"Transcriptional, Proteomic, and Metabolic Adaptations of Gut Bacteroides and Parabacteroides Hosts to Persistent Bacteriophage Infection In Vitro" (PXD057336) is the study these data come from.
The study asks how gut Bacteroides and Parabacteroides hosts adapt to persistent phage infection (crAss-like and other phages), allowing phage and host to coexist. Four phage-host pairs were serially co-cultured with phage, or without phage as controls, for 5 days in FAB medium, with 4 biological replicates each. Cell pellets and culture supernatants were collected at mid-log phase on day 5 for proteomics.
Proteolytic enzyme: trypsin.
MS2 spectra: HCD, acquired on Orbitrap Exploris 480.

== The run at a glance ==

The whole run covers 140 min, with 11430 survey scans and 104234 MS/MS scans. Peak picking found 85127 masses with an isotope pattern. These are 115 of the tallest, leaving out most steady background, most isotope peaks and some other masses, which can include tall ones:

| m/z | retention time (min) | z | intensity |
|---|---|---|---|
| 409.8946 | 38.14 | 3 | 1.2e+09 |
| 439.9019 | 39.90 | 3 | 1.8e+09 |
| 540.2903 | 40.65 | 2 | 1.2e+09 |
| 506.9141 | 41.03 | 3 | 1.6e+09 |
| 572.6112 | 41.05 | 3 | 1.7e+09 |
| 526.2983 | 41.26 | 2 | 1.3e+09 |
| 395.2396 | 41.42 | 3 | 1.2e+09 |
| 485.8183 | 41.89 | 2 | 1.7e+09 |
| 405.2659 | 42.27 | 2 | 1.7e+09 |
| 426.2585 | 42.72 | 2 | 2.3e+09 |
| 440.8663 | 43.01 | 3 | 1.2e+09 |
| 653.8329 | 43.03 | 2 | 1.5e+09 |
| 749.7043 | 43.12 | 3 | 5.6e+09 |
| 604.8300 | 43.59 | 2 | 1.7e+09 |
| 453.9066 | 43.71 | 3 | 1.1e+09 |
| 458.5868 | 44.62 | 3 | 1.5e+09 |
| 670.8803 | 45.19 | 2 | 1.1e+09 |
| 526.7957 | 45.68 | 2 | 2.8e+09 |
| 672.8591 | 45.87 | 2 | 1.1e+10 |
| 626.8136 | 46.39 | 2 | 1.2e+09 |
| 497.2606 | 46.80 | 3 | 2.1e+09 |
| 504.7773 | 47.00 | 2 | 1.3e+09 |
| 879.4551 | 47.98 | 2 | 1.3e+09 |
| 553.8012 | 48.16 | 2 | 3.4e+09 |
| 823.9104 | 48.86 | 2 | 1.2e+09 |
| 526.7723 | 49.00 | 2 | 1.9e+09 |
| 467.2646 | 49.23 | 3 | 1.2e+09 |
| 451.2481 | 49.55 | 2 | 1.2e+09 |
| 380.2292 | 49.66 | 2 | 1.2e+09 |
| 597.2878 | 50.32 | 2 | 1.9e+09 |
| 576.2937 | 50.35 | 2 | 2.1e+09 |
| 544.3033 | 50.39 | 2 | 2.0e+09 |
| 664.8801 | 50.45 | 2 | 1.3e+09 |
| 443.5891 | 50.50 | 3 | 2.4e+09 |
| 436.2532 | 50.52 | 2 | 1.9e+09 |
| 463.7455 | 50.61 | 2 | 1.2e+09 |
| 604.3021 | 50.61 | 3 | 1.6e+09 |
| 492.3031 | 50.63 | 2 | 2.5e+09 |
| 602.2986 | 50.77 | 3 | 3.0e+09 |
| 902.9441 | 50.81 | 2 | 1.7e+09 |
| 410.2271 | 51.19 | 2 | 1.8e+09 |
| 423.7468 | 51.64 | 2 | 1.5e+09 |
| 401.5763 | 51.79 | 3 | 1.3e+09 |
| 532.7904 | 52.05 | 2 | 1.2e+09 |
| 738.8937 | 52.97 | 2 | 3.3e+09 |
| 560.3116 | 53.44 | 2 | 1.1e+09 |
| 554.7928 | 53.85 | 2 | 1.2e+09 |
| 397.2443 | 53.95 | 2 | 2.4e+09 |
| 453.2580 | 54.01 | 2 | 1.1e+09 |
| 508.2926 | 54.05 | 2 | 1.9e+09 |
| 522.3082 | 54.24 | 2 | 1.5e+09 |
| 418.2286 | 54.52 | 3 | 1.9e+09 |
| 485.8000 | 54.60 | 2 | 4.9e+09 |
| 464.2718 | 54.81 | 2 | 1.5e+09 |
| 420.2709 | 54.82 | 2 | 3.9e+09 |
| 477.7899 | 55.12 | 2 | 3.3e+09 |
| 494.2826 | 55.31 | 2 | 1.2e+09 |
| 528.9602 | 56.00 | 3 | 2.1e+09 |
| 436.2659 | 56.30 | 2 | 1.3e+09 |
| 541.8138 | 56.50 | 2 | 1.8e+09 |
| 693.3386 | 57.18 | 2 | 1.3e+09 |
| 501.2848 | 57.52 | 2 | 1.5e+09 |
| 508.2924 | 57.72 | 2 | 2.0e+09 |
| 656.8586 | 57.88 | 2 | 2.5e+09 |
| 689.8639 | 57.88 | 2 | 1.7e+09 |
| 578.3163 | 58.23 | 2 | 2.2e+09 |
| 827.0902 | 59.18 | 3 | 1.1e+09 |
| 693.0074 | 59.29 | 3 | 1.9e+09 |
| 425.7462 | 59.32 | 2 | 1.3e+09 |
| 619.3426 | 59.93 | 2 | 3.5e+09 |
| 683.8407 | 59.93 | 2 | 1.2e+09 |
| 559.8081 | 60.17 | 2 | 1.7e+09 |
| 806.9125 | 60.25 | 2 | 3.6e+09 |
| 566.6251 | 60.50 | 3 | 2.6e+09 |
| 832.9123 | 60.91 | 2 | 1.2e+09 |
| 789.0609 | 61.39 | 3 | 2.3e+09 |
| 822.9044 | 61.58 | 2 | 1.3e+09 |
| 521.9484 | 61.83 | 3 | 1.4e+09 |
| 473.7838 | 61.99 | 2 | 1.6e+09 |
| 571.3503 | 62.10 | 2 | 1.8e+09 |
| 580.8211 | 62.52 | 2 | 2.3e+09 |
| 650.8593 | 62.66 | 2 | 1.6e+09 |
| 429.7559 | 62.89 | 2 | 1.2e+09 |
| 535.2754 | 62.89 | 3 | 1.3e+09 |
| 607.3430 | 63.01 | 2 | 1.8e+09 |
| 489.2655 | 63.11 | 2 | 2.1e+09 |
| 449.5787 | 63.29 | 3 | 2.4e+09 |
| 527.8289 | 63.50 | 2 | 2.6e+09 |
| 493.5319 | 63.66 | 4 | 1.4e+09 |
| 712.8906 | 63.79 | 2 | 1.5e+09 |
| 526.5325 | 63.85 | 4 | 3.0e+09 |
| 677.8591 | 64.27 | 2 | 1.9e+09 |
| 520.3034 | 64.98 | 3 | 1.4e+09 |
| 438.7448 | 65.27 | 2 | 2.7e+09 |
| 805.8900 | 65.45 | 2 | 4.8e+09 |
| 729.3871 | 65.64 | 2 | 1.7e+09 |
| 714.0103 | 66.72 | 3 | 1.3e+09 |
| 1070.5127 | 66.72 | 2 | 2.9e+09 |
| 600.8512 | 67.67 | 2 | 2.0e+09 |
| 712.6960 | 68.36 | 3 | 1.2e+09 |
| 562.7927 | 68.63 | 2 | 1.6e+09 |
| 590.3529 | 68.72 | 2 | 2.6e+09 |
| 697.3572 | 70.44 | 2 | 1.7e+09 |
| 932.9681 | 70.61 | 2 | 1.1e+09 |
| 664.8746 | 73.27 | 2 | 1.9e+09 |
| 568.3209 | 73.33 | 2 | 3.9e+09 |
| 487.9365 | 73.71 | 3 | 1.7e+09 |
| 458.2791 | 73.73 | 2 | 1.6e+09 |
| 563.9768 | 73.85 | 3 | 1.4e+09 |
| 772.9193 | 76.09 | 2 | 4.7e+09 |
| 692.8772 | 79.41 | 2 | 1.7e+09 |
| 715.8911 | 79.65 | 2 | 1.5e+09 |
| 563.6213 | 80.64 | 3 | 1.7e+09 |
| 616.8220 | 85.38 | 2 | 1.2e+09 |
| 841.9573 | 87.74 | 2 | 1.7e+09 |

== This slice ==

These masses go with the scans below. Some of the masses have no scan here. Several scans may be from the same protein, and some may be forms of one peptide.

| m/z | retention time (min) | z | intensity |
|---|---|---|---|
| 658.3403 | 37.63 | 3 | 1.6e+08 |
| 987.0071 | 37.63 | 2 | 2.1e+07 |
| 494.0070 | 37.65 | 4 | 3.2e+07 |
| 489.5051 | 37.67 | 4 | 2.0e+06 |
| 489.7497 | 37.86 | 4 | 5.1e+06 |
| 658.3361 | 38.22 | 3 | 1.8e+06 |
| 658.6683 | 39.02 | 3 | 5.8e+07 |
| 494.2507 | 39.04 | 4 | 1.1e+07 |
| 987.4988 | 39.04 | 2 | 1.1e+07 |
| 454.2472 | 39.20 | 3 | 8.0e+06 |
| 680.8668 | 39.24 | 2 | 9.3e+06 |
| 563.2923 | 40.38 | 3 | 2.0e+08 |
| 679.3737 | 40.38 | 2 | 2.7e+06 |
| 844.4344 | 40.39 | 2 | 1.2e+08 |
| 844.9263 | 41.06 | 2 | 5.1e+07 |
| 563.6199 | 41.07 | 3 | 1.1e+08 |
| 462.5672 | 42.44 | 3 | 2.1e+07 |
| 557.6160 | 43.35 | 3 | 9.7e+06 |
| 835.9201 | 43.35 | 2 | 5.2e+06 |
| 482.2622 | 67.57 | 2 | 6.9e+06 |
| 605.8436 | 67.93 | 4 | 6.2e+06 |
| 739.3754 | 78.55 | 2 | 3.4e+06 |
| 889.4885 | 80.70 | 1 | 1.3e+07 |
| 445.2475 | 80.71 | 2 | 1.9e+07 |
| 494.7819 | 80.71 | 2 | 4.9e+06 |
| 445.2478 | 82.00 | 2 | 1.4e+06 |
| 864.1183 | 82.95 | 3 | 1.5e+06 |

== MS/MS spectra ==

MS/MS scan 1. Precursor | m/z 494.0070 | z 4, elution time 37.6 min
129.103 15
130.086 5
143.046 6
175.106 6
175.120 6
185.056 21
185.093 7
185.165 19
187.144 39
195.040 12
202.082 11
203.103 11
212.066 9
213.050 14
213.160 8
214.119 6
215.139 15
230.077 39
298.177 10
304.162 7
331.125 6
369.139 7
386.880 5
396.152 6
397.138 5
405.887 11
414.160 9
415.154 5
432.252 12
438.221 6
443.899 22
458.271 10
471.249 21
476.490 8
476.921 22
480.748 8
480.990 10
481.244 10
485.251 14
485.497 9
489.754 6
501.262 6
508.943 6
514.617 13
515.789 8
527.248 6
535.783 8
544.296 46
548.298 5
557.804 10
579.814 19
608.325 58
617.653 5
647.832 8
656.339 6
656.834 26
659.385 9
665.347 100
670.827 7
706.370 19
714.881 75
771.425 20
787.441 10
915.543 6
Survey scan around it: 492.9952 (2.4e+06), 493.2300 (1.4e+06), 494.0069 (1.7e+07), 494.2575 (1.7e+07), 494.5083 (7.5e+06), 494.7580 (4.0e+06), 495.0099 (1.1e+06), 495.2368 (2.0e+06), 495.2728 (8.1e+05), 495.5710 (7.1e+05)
Best match: DNTTIVNGAGDKQNIKER
Conf.: 99%
Annotation:
ion	m/z
internal TT-CO	175.11
y1	175.12
internal TT-H2O	185.09
internal IV-CO	185.17
internal TI-CO	187.14
a2	202.08
internal TT	203.10
b2-H2O	212.07
b2-NH3	213.05
internal IV	213.16
internal VN	214.12
internal TI	215.14
b2	230.08
y2	304.16
b3	331.13
y10 3+	386.88
y11 3+	405.89
b4-H2O	414.16
y3	432.25
y12 3+	443.90
y7 2+	458.27
y13 3+	476.92
parent-NH3 4+	489.75
y14 3+	514.62
y8 2+	515.79
b5-H2O	527.25
y9-NH3 2+	535.78
y9 2+	544.30
y15 3+	548.30
y10 2+	579.81
y11 2+	608.33
y12-H2O 2+	656.34
y12-NH3 2+	656.83
y5	659.39
y12 2+	665.35
y13-NH3 2+	706.37
y13 2+	714.88
y14 2+	771.43
y6	787.44
y7	915.54

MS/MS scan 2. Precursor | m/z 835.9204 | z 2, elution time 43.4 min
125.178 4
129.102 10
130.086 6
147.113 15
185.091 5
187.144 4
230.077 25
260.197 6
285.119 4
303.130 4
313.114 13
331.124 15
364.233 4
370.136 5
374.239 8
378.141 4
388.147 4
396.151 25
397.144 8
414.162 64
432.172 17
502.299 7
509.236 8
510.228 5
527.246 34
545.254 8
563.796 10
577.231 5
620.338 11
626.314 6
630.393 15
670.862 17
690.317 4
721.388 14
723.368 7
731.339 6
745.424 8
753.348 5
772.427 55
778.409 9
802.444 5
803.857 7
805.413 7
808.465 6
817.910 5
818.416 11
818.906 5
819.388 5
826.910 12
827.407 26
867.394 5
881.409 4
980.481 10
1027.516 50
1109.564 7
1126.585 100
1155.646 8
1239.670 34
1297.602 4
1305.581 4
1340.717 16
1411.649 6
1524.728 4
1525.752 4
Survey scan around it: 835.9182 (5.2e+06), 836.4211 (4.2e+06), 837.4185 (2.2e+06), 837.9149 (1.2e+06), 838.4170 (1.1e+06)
Compared with scan 1, this peptide measures about 302.17 Da lighter. Shared peaks include that scan's b2 and b3. Moved by the same mass, divided by the ion's charge: scan 1's y13 2+ to 563.80 (y11 2+ here), y14 2+ to 620.34 (y12 2+ here).
Best match: DNTTIVN[Ammonia-loss]GAGDKQNIK
Conf.: 70%
Annotation:
ion	m/z
y1-H2O	129.10
y1-NH3	130.09
y1	147.11
b2	230.08
y2	260.20
a3	303.13
b3-H2O	313.11
b3	331.12
y3	374.24
b4-H2O	414.16
b4	432.17
y4	502.30
b5-H2O	527.25
b5	545.25
y11 2+	563.80
y12 2+	620.34
b6-H2O	626.31
y5	630.39
y13 2+	670.86
y14 2+	721.39
y6	745.42
y15 2+	778.41
y7	802.44
parent-H2O 2+	826.91
parent-NH3 2+	827.41
y10	1027.52
y11-NH3	1109.56
y11	1126.59
y12	1239.67
b13	1297.60
y13	1340.72
b14	1411.65
b15	1524.73

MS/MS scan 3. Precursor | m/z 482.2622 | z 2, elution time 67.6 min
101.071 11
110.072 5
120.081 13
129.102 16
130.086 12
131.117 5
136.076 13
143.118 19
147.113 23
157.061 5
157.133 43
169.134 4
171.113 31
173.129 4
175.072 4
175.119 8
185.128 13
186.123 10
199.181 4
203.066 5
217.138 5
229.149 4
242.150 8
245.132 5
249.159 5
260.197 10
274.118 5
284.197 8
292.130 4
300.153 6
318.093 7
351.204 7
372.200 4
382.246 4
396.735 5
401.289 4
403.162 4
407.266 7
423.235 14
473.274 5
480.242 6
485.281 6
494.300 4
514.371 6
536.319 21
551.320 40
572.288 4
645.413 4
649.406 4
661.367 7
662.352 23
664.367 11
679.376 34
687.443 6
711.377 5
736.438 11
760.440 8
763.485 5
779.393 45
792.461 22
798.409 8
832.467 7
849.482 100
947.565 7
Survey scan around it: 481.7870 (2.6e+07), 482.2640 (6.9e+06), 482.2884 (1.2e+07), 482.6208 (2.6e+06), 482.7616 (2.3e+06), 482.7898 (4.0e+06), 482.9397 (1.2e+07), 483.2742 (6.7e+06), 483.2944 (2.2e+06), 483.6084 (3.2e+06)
Best match: ALDALEGFK
Conf.: 99%
Annotation:
ion	m/z
imm(F)	120.08
y1-H2O	129.10
y1-NH3	130.09
y1	147.11
a2	157.13
b2	185.13
b3	300.15
y3	351.20
y4	480.24
y6	664.37
y7	779.39
Probable co-eluting peptide: IGLQGSFLK (2+, m/z 481.79): b2 171.11, y2 260.20, b3 284.20, y3 407.27, y4 494.30, y5 551.32, y6 679.38, y7 792.46, y8 849.48

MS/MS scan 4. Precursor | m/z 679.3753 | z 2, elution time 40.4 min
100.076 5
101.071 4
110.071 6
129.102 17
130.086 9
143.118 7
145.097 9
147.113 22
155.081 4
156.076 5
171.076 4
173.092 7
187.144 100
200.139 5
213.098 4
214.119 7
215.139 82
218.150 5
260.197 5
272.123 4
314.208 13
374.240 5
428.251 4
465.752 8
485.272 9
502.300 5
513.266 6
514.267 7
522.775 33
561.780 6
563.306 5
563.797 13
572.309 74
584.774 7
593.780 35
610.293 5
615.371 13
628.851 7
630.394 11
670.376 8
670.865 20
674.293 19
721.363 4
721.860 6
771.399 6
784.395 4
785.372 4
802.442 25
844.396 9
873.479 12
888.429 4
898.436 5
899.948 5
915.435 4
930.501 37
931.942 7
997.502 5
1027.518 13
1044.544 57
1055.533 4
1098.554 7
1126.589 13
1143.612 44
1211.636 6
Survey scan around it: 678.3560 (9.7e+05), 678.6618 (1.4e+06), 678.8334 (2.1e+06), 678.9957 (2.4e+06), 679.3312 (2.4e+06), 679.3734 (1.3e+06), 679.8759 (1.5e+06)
Best match: TIVNGAGDKQNIK
Conf.: 99%
Annotation:
ion	m/z
imm(Q)	101.07
y1-H2O	129.10
y1-NH3	130.09
y1	147.11
a2	187.14
internal VN	214.12
b2	215.14
y2	260.20
b3	314.21
y3	374.24
b4	428.25
y9 2+	465.75
b5	485.27
y4	502.30
y10-NH3 2+	514.27
y10 2+	522.78
y11-H2O 2+	563.31
y11-NH3 2+	563.80
y11 2+	572.31
y12 2+	628.85
y5	630.39
parent-H2O 2+	670.38
parent-NH3 2+	670.87
y7	802.44
y8	873.48
y9	930.50
y10-NH3	1027.52
y10	1044.54
b11	1098.55
y11-NH3	1126.59
y11	1143.61
b12	1211.64

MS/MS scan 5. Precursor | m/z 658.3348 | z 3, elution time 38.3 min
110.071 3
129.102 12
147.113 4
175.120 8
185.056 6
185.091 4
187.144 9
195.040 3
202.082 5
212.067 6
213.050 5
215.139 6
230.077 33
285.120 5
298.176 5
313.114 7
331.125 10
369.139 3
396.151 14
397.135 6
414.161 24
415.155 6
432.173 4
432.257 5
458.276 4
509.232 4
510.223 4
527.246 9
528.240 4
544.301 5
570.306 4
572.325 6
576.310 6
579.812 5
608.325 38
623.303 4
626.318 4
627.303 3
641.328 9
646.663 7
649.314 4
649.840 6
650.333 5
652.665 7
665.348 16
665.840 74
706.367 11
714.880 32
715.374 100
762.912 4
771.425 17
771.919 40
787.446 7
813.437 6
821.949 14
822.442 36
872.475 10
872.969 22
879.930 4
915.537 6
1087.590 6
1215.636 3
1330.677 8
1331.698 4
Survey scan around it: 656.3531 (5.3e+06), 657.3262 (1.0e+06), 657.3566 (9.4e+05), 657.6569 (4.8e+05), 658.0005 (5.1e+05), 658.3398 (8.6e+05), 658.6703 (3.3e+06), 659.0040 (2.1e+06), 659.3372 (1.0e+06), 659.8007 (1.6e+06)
Same neutral mass as scan 1, in a different charge state. The peaks in common include that scan's y7, y7 2+, y9 2+, y10 2+, y11 2+, y12 2+, y13 2+ and y14 2+.
Best match: DNTTIVNGAGDKQNIKER
Conf.: 90%
Annotation:
ion	m/z
y1	175.12
internal TI-CO	187.14
a2	202.08
b2-H2O	212.07
b2-NH3	213.05
internal TI	215.14
b2	230.08
b3-H2O	313.11
b3	331.13
b4-H2O	414.16
b4	432.17
y3	432.26
y7 2+	458.28
b5-H2O	527.25
b5-NH3	528.24
y9 2+	544.30
y10 2+	579.81
y11 2+	608.33
b6-H2O	626.32
b6-NH3	627.30
b13-NH3 2+	649.31
parent-NH3 3+	652.67
y12 2+	665.35
y13-NH3 2+	706.37
y13 2+	714.88
y14-NH3 2+	762.91
y14 2+	771.43
y6	787.45
y15-NH3 2+	813.44
y15 2+	821.95
y16 2+	872.48
y7	915.54
y9	1087.59
y11	1215.64

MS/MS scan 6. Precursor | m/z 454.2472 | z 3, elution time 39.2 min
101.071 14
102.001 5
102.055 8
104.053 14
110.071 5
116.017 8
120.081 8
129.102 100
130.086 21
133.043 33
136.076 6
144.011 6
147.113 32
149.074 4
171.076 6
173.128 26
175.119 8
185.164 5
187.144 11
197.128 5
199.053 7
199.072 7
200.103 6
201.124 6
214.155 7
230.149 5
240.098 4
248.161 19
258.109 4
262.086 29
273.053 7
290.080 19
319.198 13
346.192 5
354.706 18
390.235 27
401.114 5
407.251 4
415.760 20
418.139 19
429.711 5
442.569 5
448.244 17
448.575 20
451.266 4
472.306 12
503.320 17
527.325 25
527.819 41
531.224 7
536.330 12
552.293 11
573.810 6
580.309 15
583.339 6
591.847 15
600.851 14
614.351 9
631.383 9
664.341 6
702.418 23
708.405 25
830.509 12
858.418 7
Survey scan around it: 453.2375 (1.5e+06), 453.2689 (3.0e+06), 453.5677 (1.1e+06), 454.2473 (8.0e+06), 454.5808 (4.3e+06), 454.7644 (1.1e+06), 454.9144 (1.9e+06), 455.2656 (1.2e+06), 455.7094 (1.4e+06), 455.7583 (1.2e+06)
Best match: C[Carbamidomethyl]EQIKAQIAATK
Conf.: 99%
Annotation:
ion	m/z
imm(Q)	101.07
imm(E)	102.06
y1-H2O	129.10
y1-NH3	130.09
a1	133.04
y1	147.11
internal AQ	200.10
y2-H2O	230.15
internal EQ-H2O	240.10
y2	248.16
internal EQ	258.11
a2	262.09
b2	290.08
y3	319.20
y4	390.24
b3-NH3	401.11
y8 2+	415.76
b3	418.14
b7 2+	429.71
parent-H2O 3+	448.24
parent-NH3 3+	448.58
y9 2+	472.31
y5	503.32
y10-H2O 2+	527.33
y10-NH3 2+	527.82
b4	531.22
y10 2+	536.33
y11-H2O 2+	591.85
y11 2+	600.85
y6-NH3	614.35
y6	631.38
y7	702.42
y8	830.51
b7	858.42

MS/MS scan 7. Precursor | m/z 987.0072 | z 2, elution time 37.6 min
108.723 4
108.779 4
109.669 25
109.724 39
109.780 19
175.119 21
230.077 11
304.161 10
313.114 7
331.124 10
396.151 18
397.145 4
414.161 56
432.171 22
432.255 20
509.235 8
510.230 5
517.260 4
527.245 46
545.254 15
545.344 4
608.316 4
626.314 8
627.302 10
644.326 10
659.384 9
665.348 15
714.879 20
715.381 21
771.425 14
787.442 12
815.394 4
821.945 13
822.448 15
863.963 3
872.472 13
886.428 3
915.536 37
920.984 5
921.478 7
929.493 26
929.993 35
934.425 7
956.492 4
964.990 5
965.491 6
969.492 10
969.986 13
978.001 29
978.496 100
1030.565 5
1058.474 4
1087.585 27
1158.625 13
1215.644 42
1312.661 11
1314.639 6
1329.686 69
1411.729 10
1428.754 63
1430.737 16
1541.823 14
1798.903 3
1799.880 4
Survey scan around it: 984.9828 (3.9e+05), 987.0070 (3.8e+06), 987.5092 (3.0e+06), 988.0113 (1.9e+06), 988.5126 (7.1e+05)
The same neutral mass as scan 1, in a different charge state and at about the same time. The peaks in common include that scan's y2, y3, y5, y6, y7, y12 2+, y13 2+ and y14 2+.
Best match: DNTTIVNGAGDKQNIKER
Conf.: 99%
Annotation:
ion	m/z
y1	175.12
b2	230.08
y2	304.16
b3-H2O	313.11
b3	331.12
b4-H2O	414.16
b4	432.17
y3	432.26
a5	517.26
b5-H2O	527.25
b5	545.25
y4	545.34
b6-H2O	626.31
b6-NH3	627.30
b6	644.33
y5	659.38
y12 2+	665.35
y13 2+	714.88
y13 2+ M+1	715.38
y14 2+	771.43
y6	787.44
b8	815.39
y15 2+	821.95
y15 2+ M+1	822.45
y16-NH3 2+	863.96
y16 2+	872.47
b9	886.43
y7	915.54
y17-NH3 2+	920.98
y17-NH3 2+ M+1	921.48
y17 2+	929.49
y17 2+ M+1	929.99
parent-H2O 2+	978.00
parent-NH3 2+	978.50
y8	1030.57
b11	1058.47
y9	1087.59
y10	1158.63
y11	1215.64
y12-NH3	1312.66
b13	1314.64
y12	1329.69
y13-NH3	1411.73
y13	1428.75
b17	1798.90

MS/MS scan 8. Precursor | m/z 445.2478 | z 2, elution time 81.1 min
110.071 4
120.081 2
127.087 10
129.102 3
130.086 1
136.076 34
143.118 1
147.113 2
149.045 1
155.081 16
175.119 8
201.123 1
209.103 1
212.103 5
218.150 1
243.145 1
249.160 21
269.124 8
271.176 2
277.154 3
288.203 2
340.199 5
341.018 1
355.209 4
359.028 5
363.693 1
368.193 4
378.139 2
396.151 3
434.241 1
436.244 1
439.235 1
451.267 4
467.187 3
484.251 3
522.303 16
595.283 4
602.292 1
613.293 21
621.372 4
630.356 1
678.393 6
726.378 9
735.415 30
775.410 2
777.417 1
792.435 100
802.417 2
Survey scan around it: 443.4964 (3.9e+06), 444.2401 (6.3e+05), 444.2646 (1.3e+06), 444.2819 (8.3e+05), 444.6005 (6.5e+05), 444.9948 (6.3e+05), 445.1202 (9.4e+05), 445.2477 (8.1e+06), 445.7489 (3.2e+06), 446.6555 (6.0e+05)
Best match: PGGGVAYIR
Conf.: 99%
Annotation:
ion	m/z
a2	127.09
imm(Y)	136.08
b2	155.08
y1	175.12
b3	212.10
internal YI-CO	249.16
b4	269.12
y2-NH3	271.18
internal YI	277.15
y2	288.20
a5	340.20
b5	368.19
y3-NH3	434.24
parent-H2O 2+	436.24
y3	451.27
y4	522.30
b7	602.29
y5	621.37
y6	678.39
y7	735.42
y8-NH3	775.41
y8	792.44

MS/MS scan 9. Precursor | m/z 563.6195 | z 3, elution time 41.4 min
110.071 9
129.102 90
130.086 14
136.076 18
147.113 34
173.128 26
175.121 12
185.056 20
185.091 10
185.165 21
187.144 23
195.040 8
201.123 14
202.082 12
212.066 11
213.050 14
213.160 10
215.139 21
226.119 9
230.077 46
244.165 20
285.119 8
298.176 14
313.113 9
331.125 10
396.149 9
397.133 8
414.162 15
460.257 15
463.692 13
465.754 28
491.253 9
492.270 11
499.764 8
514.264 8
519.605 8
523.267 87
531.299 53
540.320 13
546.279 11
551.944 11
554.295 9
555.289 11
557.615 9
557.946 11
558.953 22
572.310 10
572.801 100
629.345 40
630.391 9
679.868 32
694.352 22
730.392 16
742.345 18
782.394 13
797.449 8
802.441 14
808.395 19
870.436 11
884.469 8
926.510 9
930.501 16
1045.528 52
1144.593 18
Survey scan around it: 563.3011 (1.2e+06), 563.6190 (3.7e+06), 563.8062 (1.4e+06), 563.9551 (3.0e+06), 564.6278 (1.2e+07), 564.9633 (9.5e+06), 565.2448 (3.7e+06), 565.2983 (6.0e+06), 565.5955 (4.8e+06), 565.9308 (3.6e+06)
Relative to scan 5, the neutral mass is about 284.15 Da lighter. Recurring here: scan 5's b2 and b3. Shifted by that mass, divided by the ion's charge: scan 5's y12 2+ to 523.27 (y10 2+ here), y13 2+ to 572.80 (y11 2+ here), y14 2+ to 629.35 (y12 2+ here), y15 2+ to 679.87 (y13 2+ here), y16 2+ to 730.39 (y14 2+ here).
Best match: DNTTIVN[Deamidated]GAGDKQNIK
Conf.: 99%
Annotation:
ion	m/z
y1-H2O	129.10
y1-NH3	130.09
y1	147.11
internal IV-CO	185.17
internal TI-CO	187.14
a2	202.08
b2-H2O	212.07
b2-NH3	213.05
internal IV	213.16
internal TI	215.14
b2	230.08
b3-H2O	313.11
b3	331.13
b4-H2O	414.16
y9 2+	465.75
y10-H2O 2+	514.26
y10 2+	523.27
parent-H2O 3+	557.62
parent-NH3 3+	557.95
y11 2+	572.80
y12 2+	629.35
y5	630.39
y13 2+	679.87
y14 2+	730.39
y7	802.44
y9	930.50
y10	1045.53
y11	1144.59

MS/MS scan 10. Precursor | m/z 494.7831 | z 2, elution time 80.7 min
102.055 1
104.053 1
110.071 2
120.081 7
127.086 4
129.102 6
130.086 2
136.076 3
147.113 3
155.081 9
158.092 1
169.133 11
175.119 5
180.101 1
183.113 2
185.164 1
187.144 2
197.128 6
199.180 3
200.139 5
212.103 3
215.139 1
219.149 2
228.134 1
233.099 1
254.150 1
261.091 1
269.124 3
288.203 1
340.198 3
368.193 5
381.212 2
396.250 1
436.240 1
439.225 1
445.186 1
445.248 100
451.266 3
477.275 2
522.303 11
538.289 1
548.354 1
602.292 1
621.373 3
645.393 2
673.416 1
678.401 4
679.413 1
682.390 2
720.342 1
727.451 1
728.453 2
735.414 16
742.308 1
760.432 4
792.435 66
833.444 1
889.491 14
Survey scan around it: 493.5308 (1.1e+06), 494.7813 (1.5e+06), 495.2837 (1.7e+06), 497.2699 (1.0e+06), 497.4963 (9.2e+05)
Compared with scan 8, the neutral mass is about 99.07 Da heavier. The two peak together, so the shorter may have broken off the longer in the ion source. The peaks in common include scan 8's y1, y2, y3, y4, y5, y7 and y8. Moved by the same mass: scan 8's b2 to 254.15 (b3 here), b4 to 368.19 (b5 here).
Best match: VPGGGVAYIR
Conf.: 99%
Annotation:
ion	m/z
internal PG-CO	127.09
imm(Y)	136.08
internal PG	155.08
y1-NH3	158.09
a2	169.13
y1	175.12
b2	197.13
internal PGG	212.10
internal GVA	228.13
b3	254.15
internal PGGG	269.12
y2	288.20
a5	340.20
b5	368.19
y9 2+	445.25
y3	451.27
y4	522.30
y5	621.37
y7	735.41
y8	792.44
y9	889.49

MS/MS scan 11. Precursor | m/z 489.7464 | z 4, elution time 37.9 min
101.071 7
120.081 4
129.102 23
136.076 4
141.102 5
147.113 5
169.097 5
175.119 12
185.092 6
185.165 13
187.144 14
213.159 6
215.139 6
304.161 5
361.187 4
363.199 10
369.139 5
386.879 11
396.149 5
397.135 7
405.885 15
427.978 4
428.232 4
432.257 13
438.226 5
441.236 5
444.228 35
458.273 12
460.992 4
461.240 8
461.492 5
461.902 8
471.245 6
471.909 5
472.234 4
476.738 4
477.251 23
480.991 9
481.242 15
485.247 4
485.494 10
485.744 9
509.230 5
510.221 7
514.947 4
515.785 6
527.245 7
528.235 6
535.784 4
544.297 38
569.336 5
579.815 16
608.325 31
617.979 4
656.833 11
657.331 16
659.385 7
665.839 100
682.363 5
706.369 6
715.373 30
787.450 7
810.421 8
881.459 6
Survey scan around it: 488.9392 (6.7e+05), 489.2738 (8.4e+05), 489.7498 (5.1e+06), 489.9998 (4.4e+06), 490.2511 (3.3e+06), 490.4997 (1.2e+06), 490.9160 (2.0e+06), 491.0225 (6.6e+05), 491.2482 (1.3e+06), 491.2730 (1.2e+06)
Best match: DNTTIVN[Ammonia-loss]GAGDKQNIKER
Conf.: 35%
Annotation:
ion	m/z
imm(Q)	101.07
y1	175.12
y2	304.16
y9 3+	363.20
y10 3+	386.88
y11 3+	405.89
y3	432.26
y12 3+	438.23
y7 2+	458.27
y17 4+	460.99
y17 4+ M+1	461.24
y17 4+ M+2	461.49
y13 3+	471.25
parent-H2O 4+	485.25
parent-NH3 4+	485.49
parent-NH3 4+ M+1	485.74
y8 2+	515.79
b5-H2O	527.25
b5-NH3	528.24
y9-NH3 2+	535.78
y9 2+	544.30
y10 2+	579.82
y11 2+	608.33
y12 2+	656.83
y12 2+ M+1	657.33
y5	659.39
y13 2+	706.37
y6	787.45

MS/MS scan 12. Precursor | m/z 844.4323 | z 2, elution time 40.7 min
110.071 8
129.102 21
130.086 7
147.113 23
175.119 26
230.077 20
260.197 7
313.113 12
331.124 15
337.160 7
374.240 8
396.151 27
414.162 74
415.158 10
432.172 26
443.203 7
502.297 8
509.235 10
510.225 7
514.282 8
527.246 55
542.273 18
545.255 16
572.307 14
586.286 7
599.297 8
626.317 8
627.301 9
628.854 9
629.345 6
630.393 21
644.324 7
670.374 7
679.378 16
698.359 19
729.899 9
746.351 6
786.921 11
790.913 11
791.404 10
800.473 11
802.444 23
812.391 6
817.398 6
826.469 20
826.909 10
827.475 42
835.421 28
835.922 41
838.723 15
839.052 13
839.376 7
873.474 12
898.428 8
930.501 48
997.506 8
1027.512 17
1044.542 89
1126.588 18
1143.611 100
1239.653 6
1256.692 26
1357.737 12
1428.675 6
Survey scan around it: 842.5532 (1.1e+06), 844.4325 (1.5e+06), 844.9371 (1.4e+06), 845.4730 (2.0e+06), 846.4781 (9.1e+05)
Against scan 9, this peptide measures about 0.99 Da lighter. Recurring here: that scan's b2, b3, y1, y5, y7 and y9. Shifted by that mass, divided by the ion's charge: scan 9's y10 to 1044.54, y11 to 1143.61, y11 2+ to 572.31, y12 2+ to 628.85, y13 2+ to 679.38.
Best match: DNTTIVNGAGDKQNIK
Conf.: 99%
Annotation:
ion	m/z
y1-H2O	129.10
y1-NH3	130.09
y1	147.11
b2	230.08
y2	260.20
b3-H2O	313.11
b3	331.12
y3	374.24
b4-H2O	414.16
b4	432.17
y4	502.30
b5-H2O	527.25
b5	545.26
y11 2+	572.31
b6-H2O	626.32
b6-NH3	627.30
y12 2+	628.85
y5	630.39
b6	644.32
y13-H2O 2+	670.37
y13 2+	679.38
y14 2+	729.90
y15 2+	786.92
y7	802.44
parent-H2O 2+	835.42
parent-NH3 2+	835.92
y8	873.47
y9	930.50
y10-NH3	1027.51
y10	1044.54
y11-NH3	1126.59
y11	1143.61
y12	1256.69
y13	1357.74
b14	1428.68

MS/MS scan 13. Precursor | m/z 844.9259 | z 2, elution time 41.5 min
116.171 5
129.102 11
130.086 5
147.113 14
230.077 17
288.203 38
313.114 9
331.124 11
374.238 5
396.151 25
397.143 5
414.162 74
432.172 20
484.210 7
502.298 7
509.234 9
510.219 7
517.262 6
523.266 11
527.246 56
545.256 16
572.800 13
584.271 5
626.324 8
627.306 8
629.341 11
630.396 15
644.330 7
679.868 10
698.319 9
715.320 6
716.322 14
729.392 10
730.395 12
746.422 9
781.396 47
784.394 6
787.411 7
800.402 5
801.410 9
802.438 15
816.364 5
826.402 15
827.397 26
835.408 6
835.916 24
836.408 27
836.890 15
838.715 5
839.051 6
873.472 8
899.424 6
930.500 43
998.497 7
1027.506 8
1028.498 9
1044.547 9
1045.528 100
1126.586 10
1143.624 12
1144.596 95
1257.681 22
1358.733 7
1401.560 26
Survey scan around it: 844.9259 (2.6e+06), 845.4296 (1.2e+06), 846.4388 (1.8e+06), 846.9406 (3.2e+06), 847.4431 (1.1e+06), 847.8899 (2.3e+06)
Same neutral mass as scan 9, at another charge and at about the same time. Recurring here: scan 9's y9, y10, y10 2+, y11, y11 2+, y12 2+, y13 2+ and y14 2+.
Best match: DNTTIVN[Deamidated]GAGDKQNIK
Conf.: 99%
Annotation:
ion	m/z
y1-H2O	129.10
y1-NH3	130.09
y1	147.11
b2	230.08
b3-H2O	313.11
b3	331.12
y3	374.24
b4-H2O	414.16
b4	432.17
y4	502.30
a5	517.26
y10 2+	523.27
b5-H2O	527.25
b5	545.26
y11 2+	572.80
b6-H2O	626.32
b6-NH3	627.31
y12 2+	629.34
y5	630.40
b6	644.33
y13 2+	679.87
b14 2+	715.32
y14 2+	730.40
y15 2+	787.41
y7	802.44
b8	816.36
parent-H2O 2+	835.92
parent-NH3 2+	836.41
y8	873.47
y9	930.50
y10-H2O	1027.51
y10-NH3	1028.50
y10	1045.53
y11-H2O	1126.59
y11	1144.60
y12	1257.68
y13	1358.73

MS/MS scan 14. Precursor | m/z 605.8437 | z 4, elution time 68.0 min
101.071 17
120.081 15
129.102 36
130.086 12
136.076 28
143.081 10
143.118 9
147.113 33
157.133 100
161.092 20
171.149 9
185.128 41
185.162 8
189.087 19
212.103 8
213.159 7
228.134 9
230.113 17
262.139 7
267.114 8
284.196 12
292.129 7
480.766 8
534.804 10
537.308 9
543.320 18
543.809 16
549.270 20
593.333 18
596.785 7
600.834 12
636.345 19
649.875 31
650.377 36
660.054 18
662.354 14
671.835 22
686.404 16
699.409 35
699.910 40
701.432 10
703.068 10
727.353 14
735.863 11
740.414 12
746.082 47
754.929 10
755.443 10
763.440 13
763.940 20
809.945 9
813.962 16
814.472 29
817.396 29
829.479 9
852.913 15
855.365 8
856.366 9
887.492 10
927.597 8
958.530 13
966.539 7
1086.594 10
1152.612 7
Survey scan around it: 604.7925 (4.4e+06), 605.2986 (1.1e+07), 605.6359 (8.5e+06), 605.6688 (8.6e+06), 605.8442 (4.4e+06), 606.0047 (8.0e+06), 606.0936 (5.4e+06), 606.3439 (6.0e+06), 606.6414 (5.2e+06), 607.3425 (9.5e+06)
Best match: AIEEPLRQIVAN[Deamidated]AGKEGAVVVQK
Conf.: 90%
Annotation:
ion	m/z
imm(Q)	101.07
y1-H2O	129.10
y1-NH3	130.09
y1	147.11
a2	157.13
b2	185.13
internal GAV	228.13
internal IVA	284.20
y11-NH3 2+	534.80
y11 2+	543.32
y12 2+	600.83
y13 2+	636.35
y19 3+	660.05
y20 3+	703.07
y21 3+	746.08
y8	829.48

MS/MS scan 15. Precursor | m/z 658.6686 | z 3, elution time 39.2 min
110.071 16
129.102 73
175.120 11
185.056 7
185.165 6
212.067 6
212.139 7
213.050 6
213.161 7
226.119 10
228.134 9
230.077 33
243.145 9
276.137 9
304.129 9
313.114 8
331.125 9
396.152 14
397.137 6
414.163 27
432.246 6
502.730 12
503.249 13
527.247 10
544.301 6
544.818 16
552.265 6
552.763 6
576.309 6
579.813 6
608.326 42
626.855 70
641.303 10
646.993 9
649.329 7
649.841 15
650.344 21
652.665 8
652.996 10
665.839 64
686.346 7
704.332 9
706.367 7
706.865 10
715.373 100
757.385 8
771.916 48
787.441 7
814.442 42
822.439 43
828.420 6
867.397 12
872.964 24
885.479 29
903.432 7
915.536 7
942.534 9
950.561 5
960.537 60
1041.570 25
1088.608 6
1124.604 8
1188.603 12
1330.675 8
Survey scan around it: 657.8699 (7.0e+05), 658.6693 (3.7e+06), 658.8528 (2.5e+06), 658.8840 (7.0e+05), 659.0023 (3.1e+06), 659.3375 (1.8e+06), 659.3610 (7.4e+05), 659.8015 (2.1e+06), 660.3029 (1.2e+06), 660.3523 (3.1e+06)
Compared with scan 7, the neutral mass is about 0.98 Da heavier. Recurring here: scan 7's b2, b3, y1, y6 and y7. Moved by the same mass, divided by the ion's charge: scan 7's y12 to 1330.68, y12 2+ to 665.84, y13 2+ to 715.37, y14 2+ to 771.92, y15 2+ to 822.44.
Best match: DNTTIVN[Deamidated]GAGDKQNIKER
Conf.: 99%
Annotation:
ion	m/z
y1	175.12
internal IV-CO	185.17
b2-H2O	212.07
b2-NH3	213.05
internal IV	213.16
internal NI	228.13
b2	230.08
b3-H2O	313.11
b3	331.13
b4-H2O	414.16
b5-H2O	527.25
y9 2+	544.30
y10 2+	579.81
y11 2+	608.33
parent-H2O 3+	652.67
parent-NH3 3+	653.00
y12 2+	665.84
y13-H2O 2+	706.37
y13-NH3 2+	706.87
y13 2+	715.37
y14 2+	771.92
y6	787.44
y15 2+	822.44
y16 2+	872.96
y7	915.54
y12	1330.68

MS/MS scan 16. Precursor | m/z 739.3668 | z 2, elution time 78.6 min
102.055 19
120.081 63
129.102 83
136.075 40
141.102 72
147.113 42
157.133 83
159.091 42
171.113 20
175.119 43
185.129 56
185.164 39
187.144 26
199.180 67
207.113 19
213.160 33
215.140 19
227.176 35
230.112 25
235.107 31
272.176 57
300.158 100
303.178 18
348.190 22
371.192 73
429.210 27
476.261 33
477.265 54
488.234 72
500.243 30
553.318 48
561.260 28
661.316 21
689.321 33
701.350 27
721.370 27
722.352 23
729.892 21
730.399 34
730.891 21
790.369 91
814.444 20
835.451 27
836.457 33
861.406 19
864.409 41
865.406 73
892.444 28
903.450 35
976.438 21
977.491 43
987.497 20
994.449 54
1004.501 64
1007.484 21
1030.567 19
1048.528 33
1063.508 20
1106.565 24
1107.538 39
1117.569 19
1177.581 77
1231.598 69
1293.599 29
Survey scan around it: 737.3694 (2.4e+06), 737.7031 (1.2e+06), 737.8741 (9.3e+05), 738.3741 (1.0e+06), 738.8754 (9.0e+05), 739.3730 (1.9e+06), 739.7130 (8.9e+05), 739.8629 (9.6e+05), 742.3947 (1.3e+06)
Compared with scan 3, the neutral mass is about 514.21 Da heavier. The peaks in common include that scan's b2 and b3. Shifted by that mass: that scan's y1 to 661.32 (y6 here), y3 to 865.41 (y8 here), y4 to 994.45 (y9 here), y7 to 1293.60 (y12 here).
Best match: ALDALEGFKGDNID
Conf.: 99%
Annotation:
ion	m/z
imm(E)	102.06
imm(F)	120.08
a2	157.13
b2	185.13
b3	300.16
b4	371.19
y6	661.32
y7-H2O	790.37
y8	865.41
y9-H2O	976.44
y9	994.45
y10	1107.54
b12	1231.60
y12	1293.60

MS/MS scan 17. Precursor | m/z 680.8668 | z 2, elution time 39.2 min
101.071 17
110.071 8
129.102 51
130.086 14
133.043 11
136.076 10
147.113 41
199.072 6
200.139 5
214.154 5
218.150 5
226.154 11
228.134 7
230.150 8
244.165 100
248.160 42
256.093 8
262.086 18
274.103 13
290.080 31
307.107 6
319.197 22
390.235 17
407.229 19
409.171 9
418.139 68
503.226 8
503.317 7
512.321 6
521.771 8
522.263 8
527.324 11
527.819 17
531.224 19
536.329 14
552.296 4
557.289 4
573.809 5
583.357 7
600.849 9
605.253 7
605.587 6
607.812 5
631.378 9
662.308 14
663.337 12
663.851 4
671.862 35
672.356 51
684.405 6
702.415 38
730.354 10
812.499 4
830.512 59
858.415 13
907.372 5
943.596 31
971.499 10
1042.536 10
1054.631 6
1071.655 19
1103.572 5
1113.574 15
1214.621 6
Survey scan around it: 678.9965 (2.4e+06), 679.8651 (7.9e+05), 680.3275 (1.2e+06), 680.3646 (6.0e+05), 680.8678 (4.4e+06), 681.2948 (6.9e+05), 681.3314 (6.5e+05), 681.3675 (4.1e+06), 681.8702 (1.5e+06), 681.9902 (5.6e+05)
The same neutral mass as scan 6, in a different charge state and at about the same time. The peaks in common include that scan's y3, y4, y5, y6, y7, y8, y10 2+ and y11 2+.
Best match: C[Carbamidomethyl]EQIKAQIAATK
Conf.: 99%
Annotation:
ion	m/z
imm(Q)	101.07
y1-H2O	129.10
y1-NH3	130.09
a1	133.04
y1	147.11
internal KA	200.14
y2-H2O	230.15
y2	248.16
a2	262.09
b2	290.08
y3	319.20
y4	390.24
b3	418.14
a4	503.23
y5	503.32
b9 2+	521.77
y10-H2O 2+	527.32
y10-NH3 2+	527.82
b4	531.22
y10 2+	536.33
b10 2+	557.29
y11 2+	600.85
b11 2+	607.81
y6	631.38
parent-H2O 2+	671.86
parent-NH3 2+	672.36
y7-H2O	684.41
y7	702.42
b6	730.35
y8-H2O	812.50
y8	830.51
b7	858.42
y9	943.60
b8	971.50
b9	1042.54
y10-NH3	1054.63
y10	1071.66
b10	1113.57
b11	1214.62

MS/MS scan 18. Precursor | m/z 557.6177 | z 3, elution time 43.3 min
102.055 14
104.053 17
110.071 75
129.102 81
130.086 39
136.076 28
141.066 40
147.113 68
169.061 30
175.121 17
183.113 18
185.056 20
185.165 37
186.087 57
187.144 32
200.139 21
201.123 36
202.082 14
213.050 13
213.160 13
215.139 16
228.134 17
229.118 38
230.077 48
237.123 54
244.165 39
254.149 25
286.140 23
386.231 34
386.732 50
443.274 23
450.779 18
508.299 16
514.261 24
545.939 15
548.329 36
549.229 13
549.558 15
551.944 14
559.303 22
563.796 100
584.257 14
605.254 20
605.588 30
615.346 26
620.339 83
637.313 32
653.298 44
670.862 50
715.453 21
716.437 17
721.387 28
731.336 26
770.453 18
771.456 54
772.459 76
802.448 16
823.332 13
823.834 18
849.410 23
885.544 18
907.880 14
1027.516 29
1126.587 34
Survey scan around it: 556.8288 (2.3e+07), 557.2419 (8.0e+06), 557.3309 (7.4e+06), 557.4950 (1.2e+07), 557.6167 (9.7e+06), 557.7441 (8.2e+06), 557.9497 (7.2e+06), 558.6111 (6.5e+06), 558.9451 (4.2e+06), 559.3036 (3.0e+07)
Best match: DNTTIVN[Ammonia-loss]GAGDKQNIK
Conf.: 35%
Annotation:
ion	m/z
y1-H2O	129.10
y1-NH3	130.09
y1	147.11
internal GAG	186.09
a2	202.08
b2-NH3	213.05
b2	230.08
y10 2+	514.26
parent-NH3 3+	551.94
y11 2+	563.80
y12 2+	620.34
y13 2+	670.86
y14 2+	721.39
y7	802.45
y10	1027.52
y11	1126.59

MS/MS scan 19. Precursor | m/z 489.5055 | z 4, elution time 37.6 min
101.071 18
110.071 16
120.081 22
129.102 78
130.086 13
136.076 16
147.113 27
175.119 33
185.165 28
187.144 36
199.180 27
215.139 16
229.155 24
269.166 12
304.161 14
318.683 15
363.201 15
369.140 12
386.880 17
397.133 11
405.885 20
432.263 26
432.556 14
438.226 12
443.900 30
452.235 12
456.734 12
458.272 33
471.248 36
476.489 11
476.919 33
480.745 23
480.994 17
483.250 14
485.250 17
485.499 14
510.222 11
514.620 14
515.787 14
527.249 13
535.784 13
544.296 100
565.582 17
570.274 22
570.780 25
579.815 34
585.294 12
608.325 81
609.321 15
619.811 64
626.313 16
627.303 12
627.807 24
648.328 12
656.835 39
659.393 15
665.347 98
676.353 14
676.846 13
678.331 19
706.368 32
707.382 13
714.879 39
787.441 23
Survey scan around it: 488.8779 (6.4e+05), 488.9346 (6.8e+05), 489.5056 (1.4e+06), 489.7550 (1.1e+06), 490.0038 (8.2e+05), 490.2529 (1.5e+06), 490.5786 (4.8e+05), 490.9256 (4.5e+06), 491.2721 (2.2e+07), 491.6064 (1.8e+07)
Best match: D[Dehydrated]NTTIVNGAGDKQNIKER
Conf.: 35%
Other possibilities: DNT[Dehydrated]TIVNGAGDKQNIKER (25%); DNTT[Dehydrated]IVNGAGDKQNIKER (25%)
Annotation under the best match:
ion	m/z
imm(Q)	101.07
y1	175.12
internal TI-CO	187.14
internal TI	215.14
y2	304.16
y9 3+	363.20
y10 3+	386.88
b4-NH3	397.13
y11 3+	405.89
y12 3+	443.90
y7 2+	458.27
y13 3+	476.92
parent-NH3 4+	485.25
parent-NH3 4+ M+1	485.50
b5-NH3	510.22
y14 3+	514.62
y8 2+	515.79
b5	527.25
y9-NH3 2+	535.78
y9 2+	544.30
y10 2+	579.82
y11 2+	608.33
b6	626.31
y12-NH3 2+	656.84
y12 2+	665.35
y13-NH3 2+	706.37
y13 2+	714.88
y6	787.44

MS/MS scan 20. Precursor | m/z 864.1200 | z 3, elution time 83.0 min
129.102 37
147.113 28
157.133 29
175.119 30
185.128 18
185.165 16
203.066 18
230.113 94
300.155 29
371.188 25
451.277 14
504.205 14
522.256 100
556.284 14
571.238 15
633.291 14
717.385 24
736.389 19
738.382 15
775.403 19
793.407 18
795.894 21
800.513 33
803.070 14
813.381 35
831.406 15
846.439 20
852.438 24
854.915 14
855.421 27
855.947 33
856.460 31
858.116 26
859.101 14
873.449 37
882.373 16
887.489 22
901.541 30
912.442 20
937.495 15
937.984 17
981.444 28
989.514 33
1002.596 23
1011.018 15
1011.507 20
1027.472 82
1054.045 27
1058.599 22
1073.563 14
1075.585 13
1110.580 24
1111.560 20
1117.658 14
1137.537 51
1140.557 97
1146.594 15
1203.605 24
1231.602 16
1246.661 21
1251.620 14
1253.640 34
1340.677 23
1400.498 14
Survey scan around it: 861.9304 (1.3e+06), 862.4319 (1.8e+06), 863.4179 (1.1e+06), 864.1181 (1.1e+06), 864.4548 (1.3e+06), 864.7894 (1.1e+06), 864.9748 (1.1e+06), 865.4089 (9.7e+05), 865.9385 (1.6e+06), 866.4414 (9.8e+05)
Compared with scan 16, the neutral mass is about 1112.62 Da heavier. Recurring here: scan 16's b2, b3, b4 and b12.
Best match: ALDALEGFKGDNIDETTGVDIIKR
Conf.: 90%
Annotation:
ion	m/z
a2	157.13
y1	175.12
b2	185.13
b3	300.16
b4	371.19
y8 2+	451.28
parent-H2O 3+	858.12
y8	901.54
y18 2+	989.51
y9	1002.60
y19 2+	1054.05
y20 2+	1110.58
y22 2+	1203.61
b12	1231.60
y11	1246.66
y23-NH3 2+	1251.62
Probable co-eluting peptide: SDANSLIDVYQPYDK (2+, m/z 864.41): y1 147.11, b2 203.07, y4 522.26, y6 813.38, y7 912.44, y8 1027.47, y9 1140.56, y10 1253.64, y11 1340.68

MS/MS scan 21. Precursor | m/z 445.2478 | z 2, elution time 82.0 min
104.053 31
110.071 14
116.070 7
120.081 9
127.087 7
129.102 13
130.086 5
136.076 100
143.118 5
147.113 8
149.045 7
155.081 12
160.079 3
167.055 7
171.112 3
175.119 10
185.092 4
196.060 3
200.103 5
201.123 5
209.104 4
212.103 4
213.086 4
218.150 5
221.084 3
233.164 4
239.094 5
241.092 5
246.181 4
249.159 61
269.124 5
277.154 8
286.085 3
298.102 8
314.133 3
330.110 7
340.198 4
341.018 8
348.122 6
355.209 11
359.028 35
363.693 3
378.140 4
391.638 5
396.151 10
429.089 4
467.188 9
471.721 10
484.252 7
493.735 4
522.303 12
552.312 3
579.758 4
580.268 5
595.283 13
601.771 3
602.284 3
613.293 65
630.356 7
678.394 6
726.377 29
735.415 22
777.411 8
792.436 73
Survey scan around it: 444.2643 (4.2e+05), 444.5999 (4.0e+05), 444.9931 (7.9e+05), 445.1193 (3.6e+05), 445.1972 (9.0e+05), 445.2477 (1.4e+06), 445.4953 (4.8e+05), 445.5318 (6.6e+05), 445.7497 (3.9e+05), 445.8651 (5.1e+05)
Same precursor as scan 8. Shared peaks include scan 8's b2, b3, b4, y1, y4, y6, y7 and y8.
Best match: PGGGVAYIR
Conf.: 99%
Annotation:
ion	m/z
a2	127.09
imm(Y)	136.08
b2	155.08
y1	175.12
b3	212.10
b4	269.12
y4	522.30
y6	678.39
y7	735.42
y8	792.44

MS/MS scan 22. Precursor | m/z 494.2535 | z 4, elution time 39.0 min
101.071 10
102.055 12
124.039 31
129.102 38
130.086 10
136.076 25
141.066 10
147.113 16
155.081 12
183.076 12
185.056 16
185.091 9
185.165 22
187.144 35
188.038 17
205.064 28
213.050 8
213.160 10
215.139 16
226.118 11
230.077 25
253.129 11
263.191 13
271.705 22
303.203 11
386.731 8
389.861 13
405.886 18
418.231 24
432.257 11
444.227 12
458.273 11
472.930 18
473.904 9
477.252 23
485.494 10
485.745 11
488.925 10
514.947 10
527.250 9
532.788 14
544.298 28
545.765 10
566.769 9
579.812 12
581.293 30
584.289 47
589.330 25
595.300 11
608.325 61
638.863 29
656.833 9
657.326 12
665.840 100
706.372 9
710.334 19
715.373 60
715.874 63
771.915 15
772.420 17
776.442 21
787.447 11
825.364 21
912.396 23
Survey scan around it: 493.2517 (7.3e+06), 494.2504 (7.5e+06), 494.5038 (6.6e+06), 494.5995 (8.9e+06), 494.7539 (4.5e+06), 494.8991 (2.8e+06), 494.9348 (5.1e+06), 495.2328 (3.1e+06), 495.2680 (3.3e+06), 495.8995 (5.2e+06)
Same neutral mass as scan 15, at another charge and at about the same time. Recurring here: scan 15's b2, y6, y9 2+, y10 2+, y11 2+, y12 2+, y13 2+ and y14 2+.
Best match: DNTTIVN[Deamidated]GAGDKQNIKER
Conf.: 99%
Annotation:
ion	m/z
imm(Q)	101.07
imm(E)	102.06
b2-NH3	213.05
b2	230.08
y11 3+	405.89
y3	432.26
y12 3+	444.23
y7 2+	458.27
y13 3+	477.25
y14 3+	514.95
b5-H2O	527.25
y9 2+	544.30
y10 2+	579.81
y11 2+	608.33
y12-H2O 2+	656.83
y12-NH3 2+	657.33
y12 2+	665.84
y13-H2O 2+	706.37
y13 2+	715.37
y13 2+ M+1	715.87
y14 2+	771.92
y14 2+ M+1	772.42
y6	787.45

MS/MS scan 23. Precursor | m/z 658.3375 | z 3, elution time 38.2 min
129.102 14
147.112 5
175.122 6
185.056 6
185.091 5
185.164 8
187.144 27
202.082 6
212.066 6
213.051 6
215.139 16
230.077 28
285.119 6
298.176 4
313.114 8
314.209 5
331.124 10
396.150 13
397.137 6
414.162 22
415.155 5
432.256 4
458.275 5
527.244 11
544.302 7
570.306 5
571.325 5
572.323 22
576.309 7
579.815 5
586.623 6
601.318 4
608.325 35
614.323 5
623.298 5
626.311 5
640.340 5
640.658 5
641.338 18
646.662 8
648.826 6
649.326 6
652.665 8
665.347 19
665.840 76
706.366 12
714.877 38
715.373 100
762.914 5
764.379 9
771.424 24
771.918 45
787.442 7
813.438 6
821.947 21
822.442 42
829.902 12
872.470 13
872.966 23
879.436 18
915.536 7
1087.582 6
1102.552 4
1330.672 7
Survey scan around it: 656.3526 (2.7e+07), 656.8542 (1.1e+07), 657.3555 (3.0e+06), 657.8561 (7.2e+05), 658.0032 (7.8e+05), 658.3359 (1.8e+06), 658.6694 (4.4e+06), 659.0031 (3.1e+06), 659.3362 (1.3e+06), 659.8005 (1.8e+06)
The same precursor as scan 5 and at about the same time. Shared peaks include scan 5's y9, y10 2+, y11 2+, y12 2+, y13 2+, y14 2+, y15 2+ and y16 2+.
Best match: DNTTIVNGAGDKQNIKER
Conf.: 99%
Annotation:
ion	m/z
a2	202.08
b2-H2O	212.07
b2-NH3	213.05
b2	230.08
b3-H2O	313.11
internal TIV	314.21
b3	331.12
b4-H2O	414.16
y3	432.26
y7 2+	458.28
b5-H2O	527.24
y10 2+	579.82
y11 2+	608.33
b6-H2O	626.31
parent-NH3 3+	652.67
y12 2+	665.35
y13-NH3 2+	706.37
y13 2+	714.88
y14-NH3 2+	762.91
y14 2+	771.42
y6	787.44
y15-NH3 2+	813.44
y15 2+	821.95
y15 2+ M+1	822.44
y16 2+	872.47
y16 2+ M+1	872.97
y7	915.54
y9	1087.58

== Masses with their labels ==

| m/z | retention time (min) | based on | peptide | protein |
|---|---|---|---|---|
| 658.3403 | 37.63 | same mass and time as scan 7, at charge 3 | DNTTIVNGAGDKQNIKER | groL |
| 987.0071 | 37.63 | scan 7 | DNTTIVNGAGDKQNIKER | groL |
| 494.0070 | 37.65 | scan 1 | DNTTIVNGAGDKQNIKER | groL |
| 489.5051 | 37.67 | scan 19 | D[Dehydrated]NTTIVNGAGDKQNIKER (site uncertain) | groL |
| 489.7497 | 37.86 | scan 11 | DNTTIVN[Ammonia-loss]GAGDKQNIKER (only a guess) | groL, if the peptide is right |
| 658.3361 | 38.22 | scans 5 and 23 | DNTTIVNGAGDKQNIKER | groL |
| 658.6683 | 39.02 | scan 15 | DNTTIVN[Deamidated]GAGDKQNIKER | groL |
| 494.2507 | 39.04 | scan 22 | DNTTIVN[Deamidated]GAGDKQNIKER | groL |
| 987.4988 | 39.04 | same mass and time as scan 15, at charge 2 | DNTTIVN[Deamidated]GAGDKQNIKER | groL |
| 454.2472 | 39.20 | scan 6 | C[Carbamidomethyl]EQIKAQIAATK | groL |
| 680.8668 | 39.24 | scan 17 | C[Carbamidomethyl]EQIKAQIAATK | groL |
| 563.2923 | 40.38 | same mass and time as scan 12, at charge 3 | DNTTIVNGAGDKQNIK | groL |
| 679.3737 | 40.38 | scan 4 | TIVNGAGDKQNIK | groL |
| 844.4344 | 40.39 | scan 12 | DNTTIVNGAGDKQNIK | groL |
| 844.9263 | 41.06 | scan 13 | DNTTIVN[Deamidated]GAGDKQNIK | groL |
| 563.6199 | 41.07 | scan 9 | DNTTIVN[Deamidated]GAGDKQNIK | groL |
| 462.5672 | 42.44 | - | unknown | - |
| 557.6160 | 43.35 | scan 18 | DNTTIVN[Ammonia-loss]GAGDKQNIK (only a guess) | groL, if the peptide is right |
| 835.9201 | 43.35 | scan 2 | DNTTIVN[Ammonia-loss]GAGDKQNIK (uncertain) | groL, if the peptide is right |
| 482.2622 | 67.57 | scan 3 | ALDALEGFK | groL |
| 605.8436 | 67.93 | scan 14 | AIEEPLRQIVAN[Deamidated]AGKEGAVVVQK | groL |
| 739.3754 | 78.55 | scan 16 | ALDALEGFKGDNID | groL |
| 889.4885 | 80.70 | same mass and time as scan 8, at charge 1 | PGGGVAYIR | groL |
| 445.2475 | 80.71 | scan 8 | PGGGVAYIR | groL |
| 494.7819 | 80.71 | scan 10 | VPGGGVAYIR | groL |
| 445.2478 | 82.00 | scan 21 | PGGGVAYIR | groL |
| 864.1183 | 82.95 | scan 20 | ALDALEGFKGDNIDETTGVDIIKR | groL |

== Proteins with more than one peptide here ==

- Scans 1, 3, 4, 5, 6, 7, 8, 9, 10, 12, 13, 14, 15, 16, 17, 19, 20, 21, 22 and 23: 10 peptides of Chaperonin GroEL (groL, A0A139LU47, Bacteroides intestinalis). These scans cover residues 328-357 and 412-468 of its 545 residues. Scans 2, 11 and 18 may belong here too.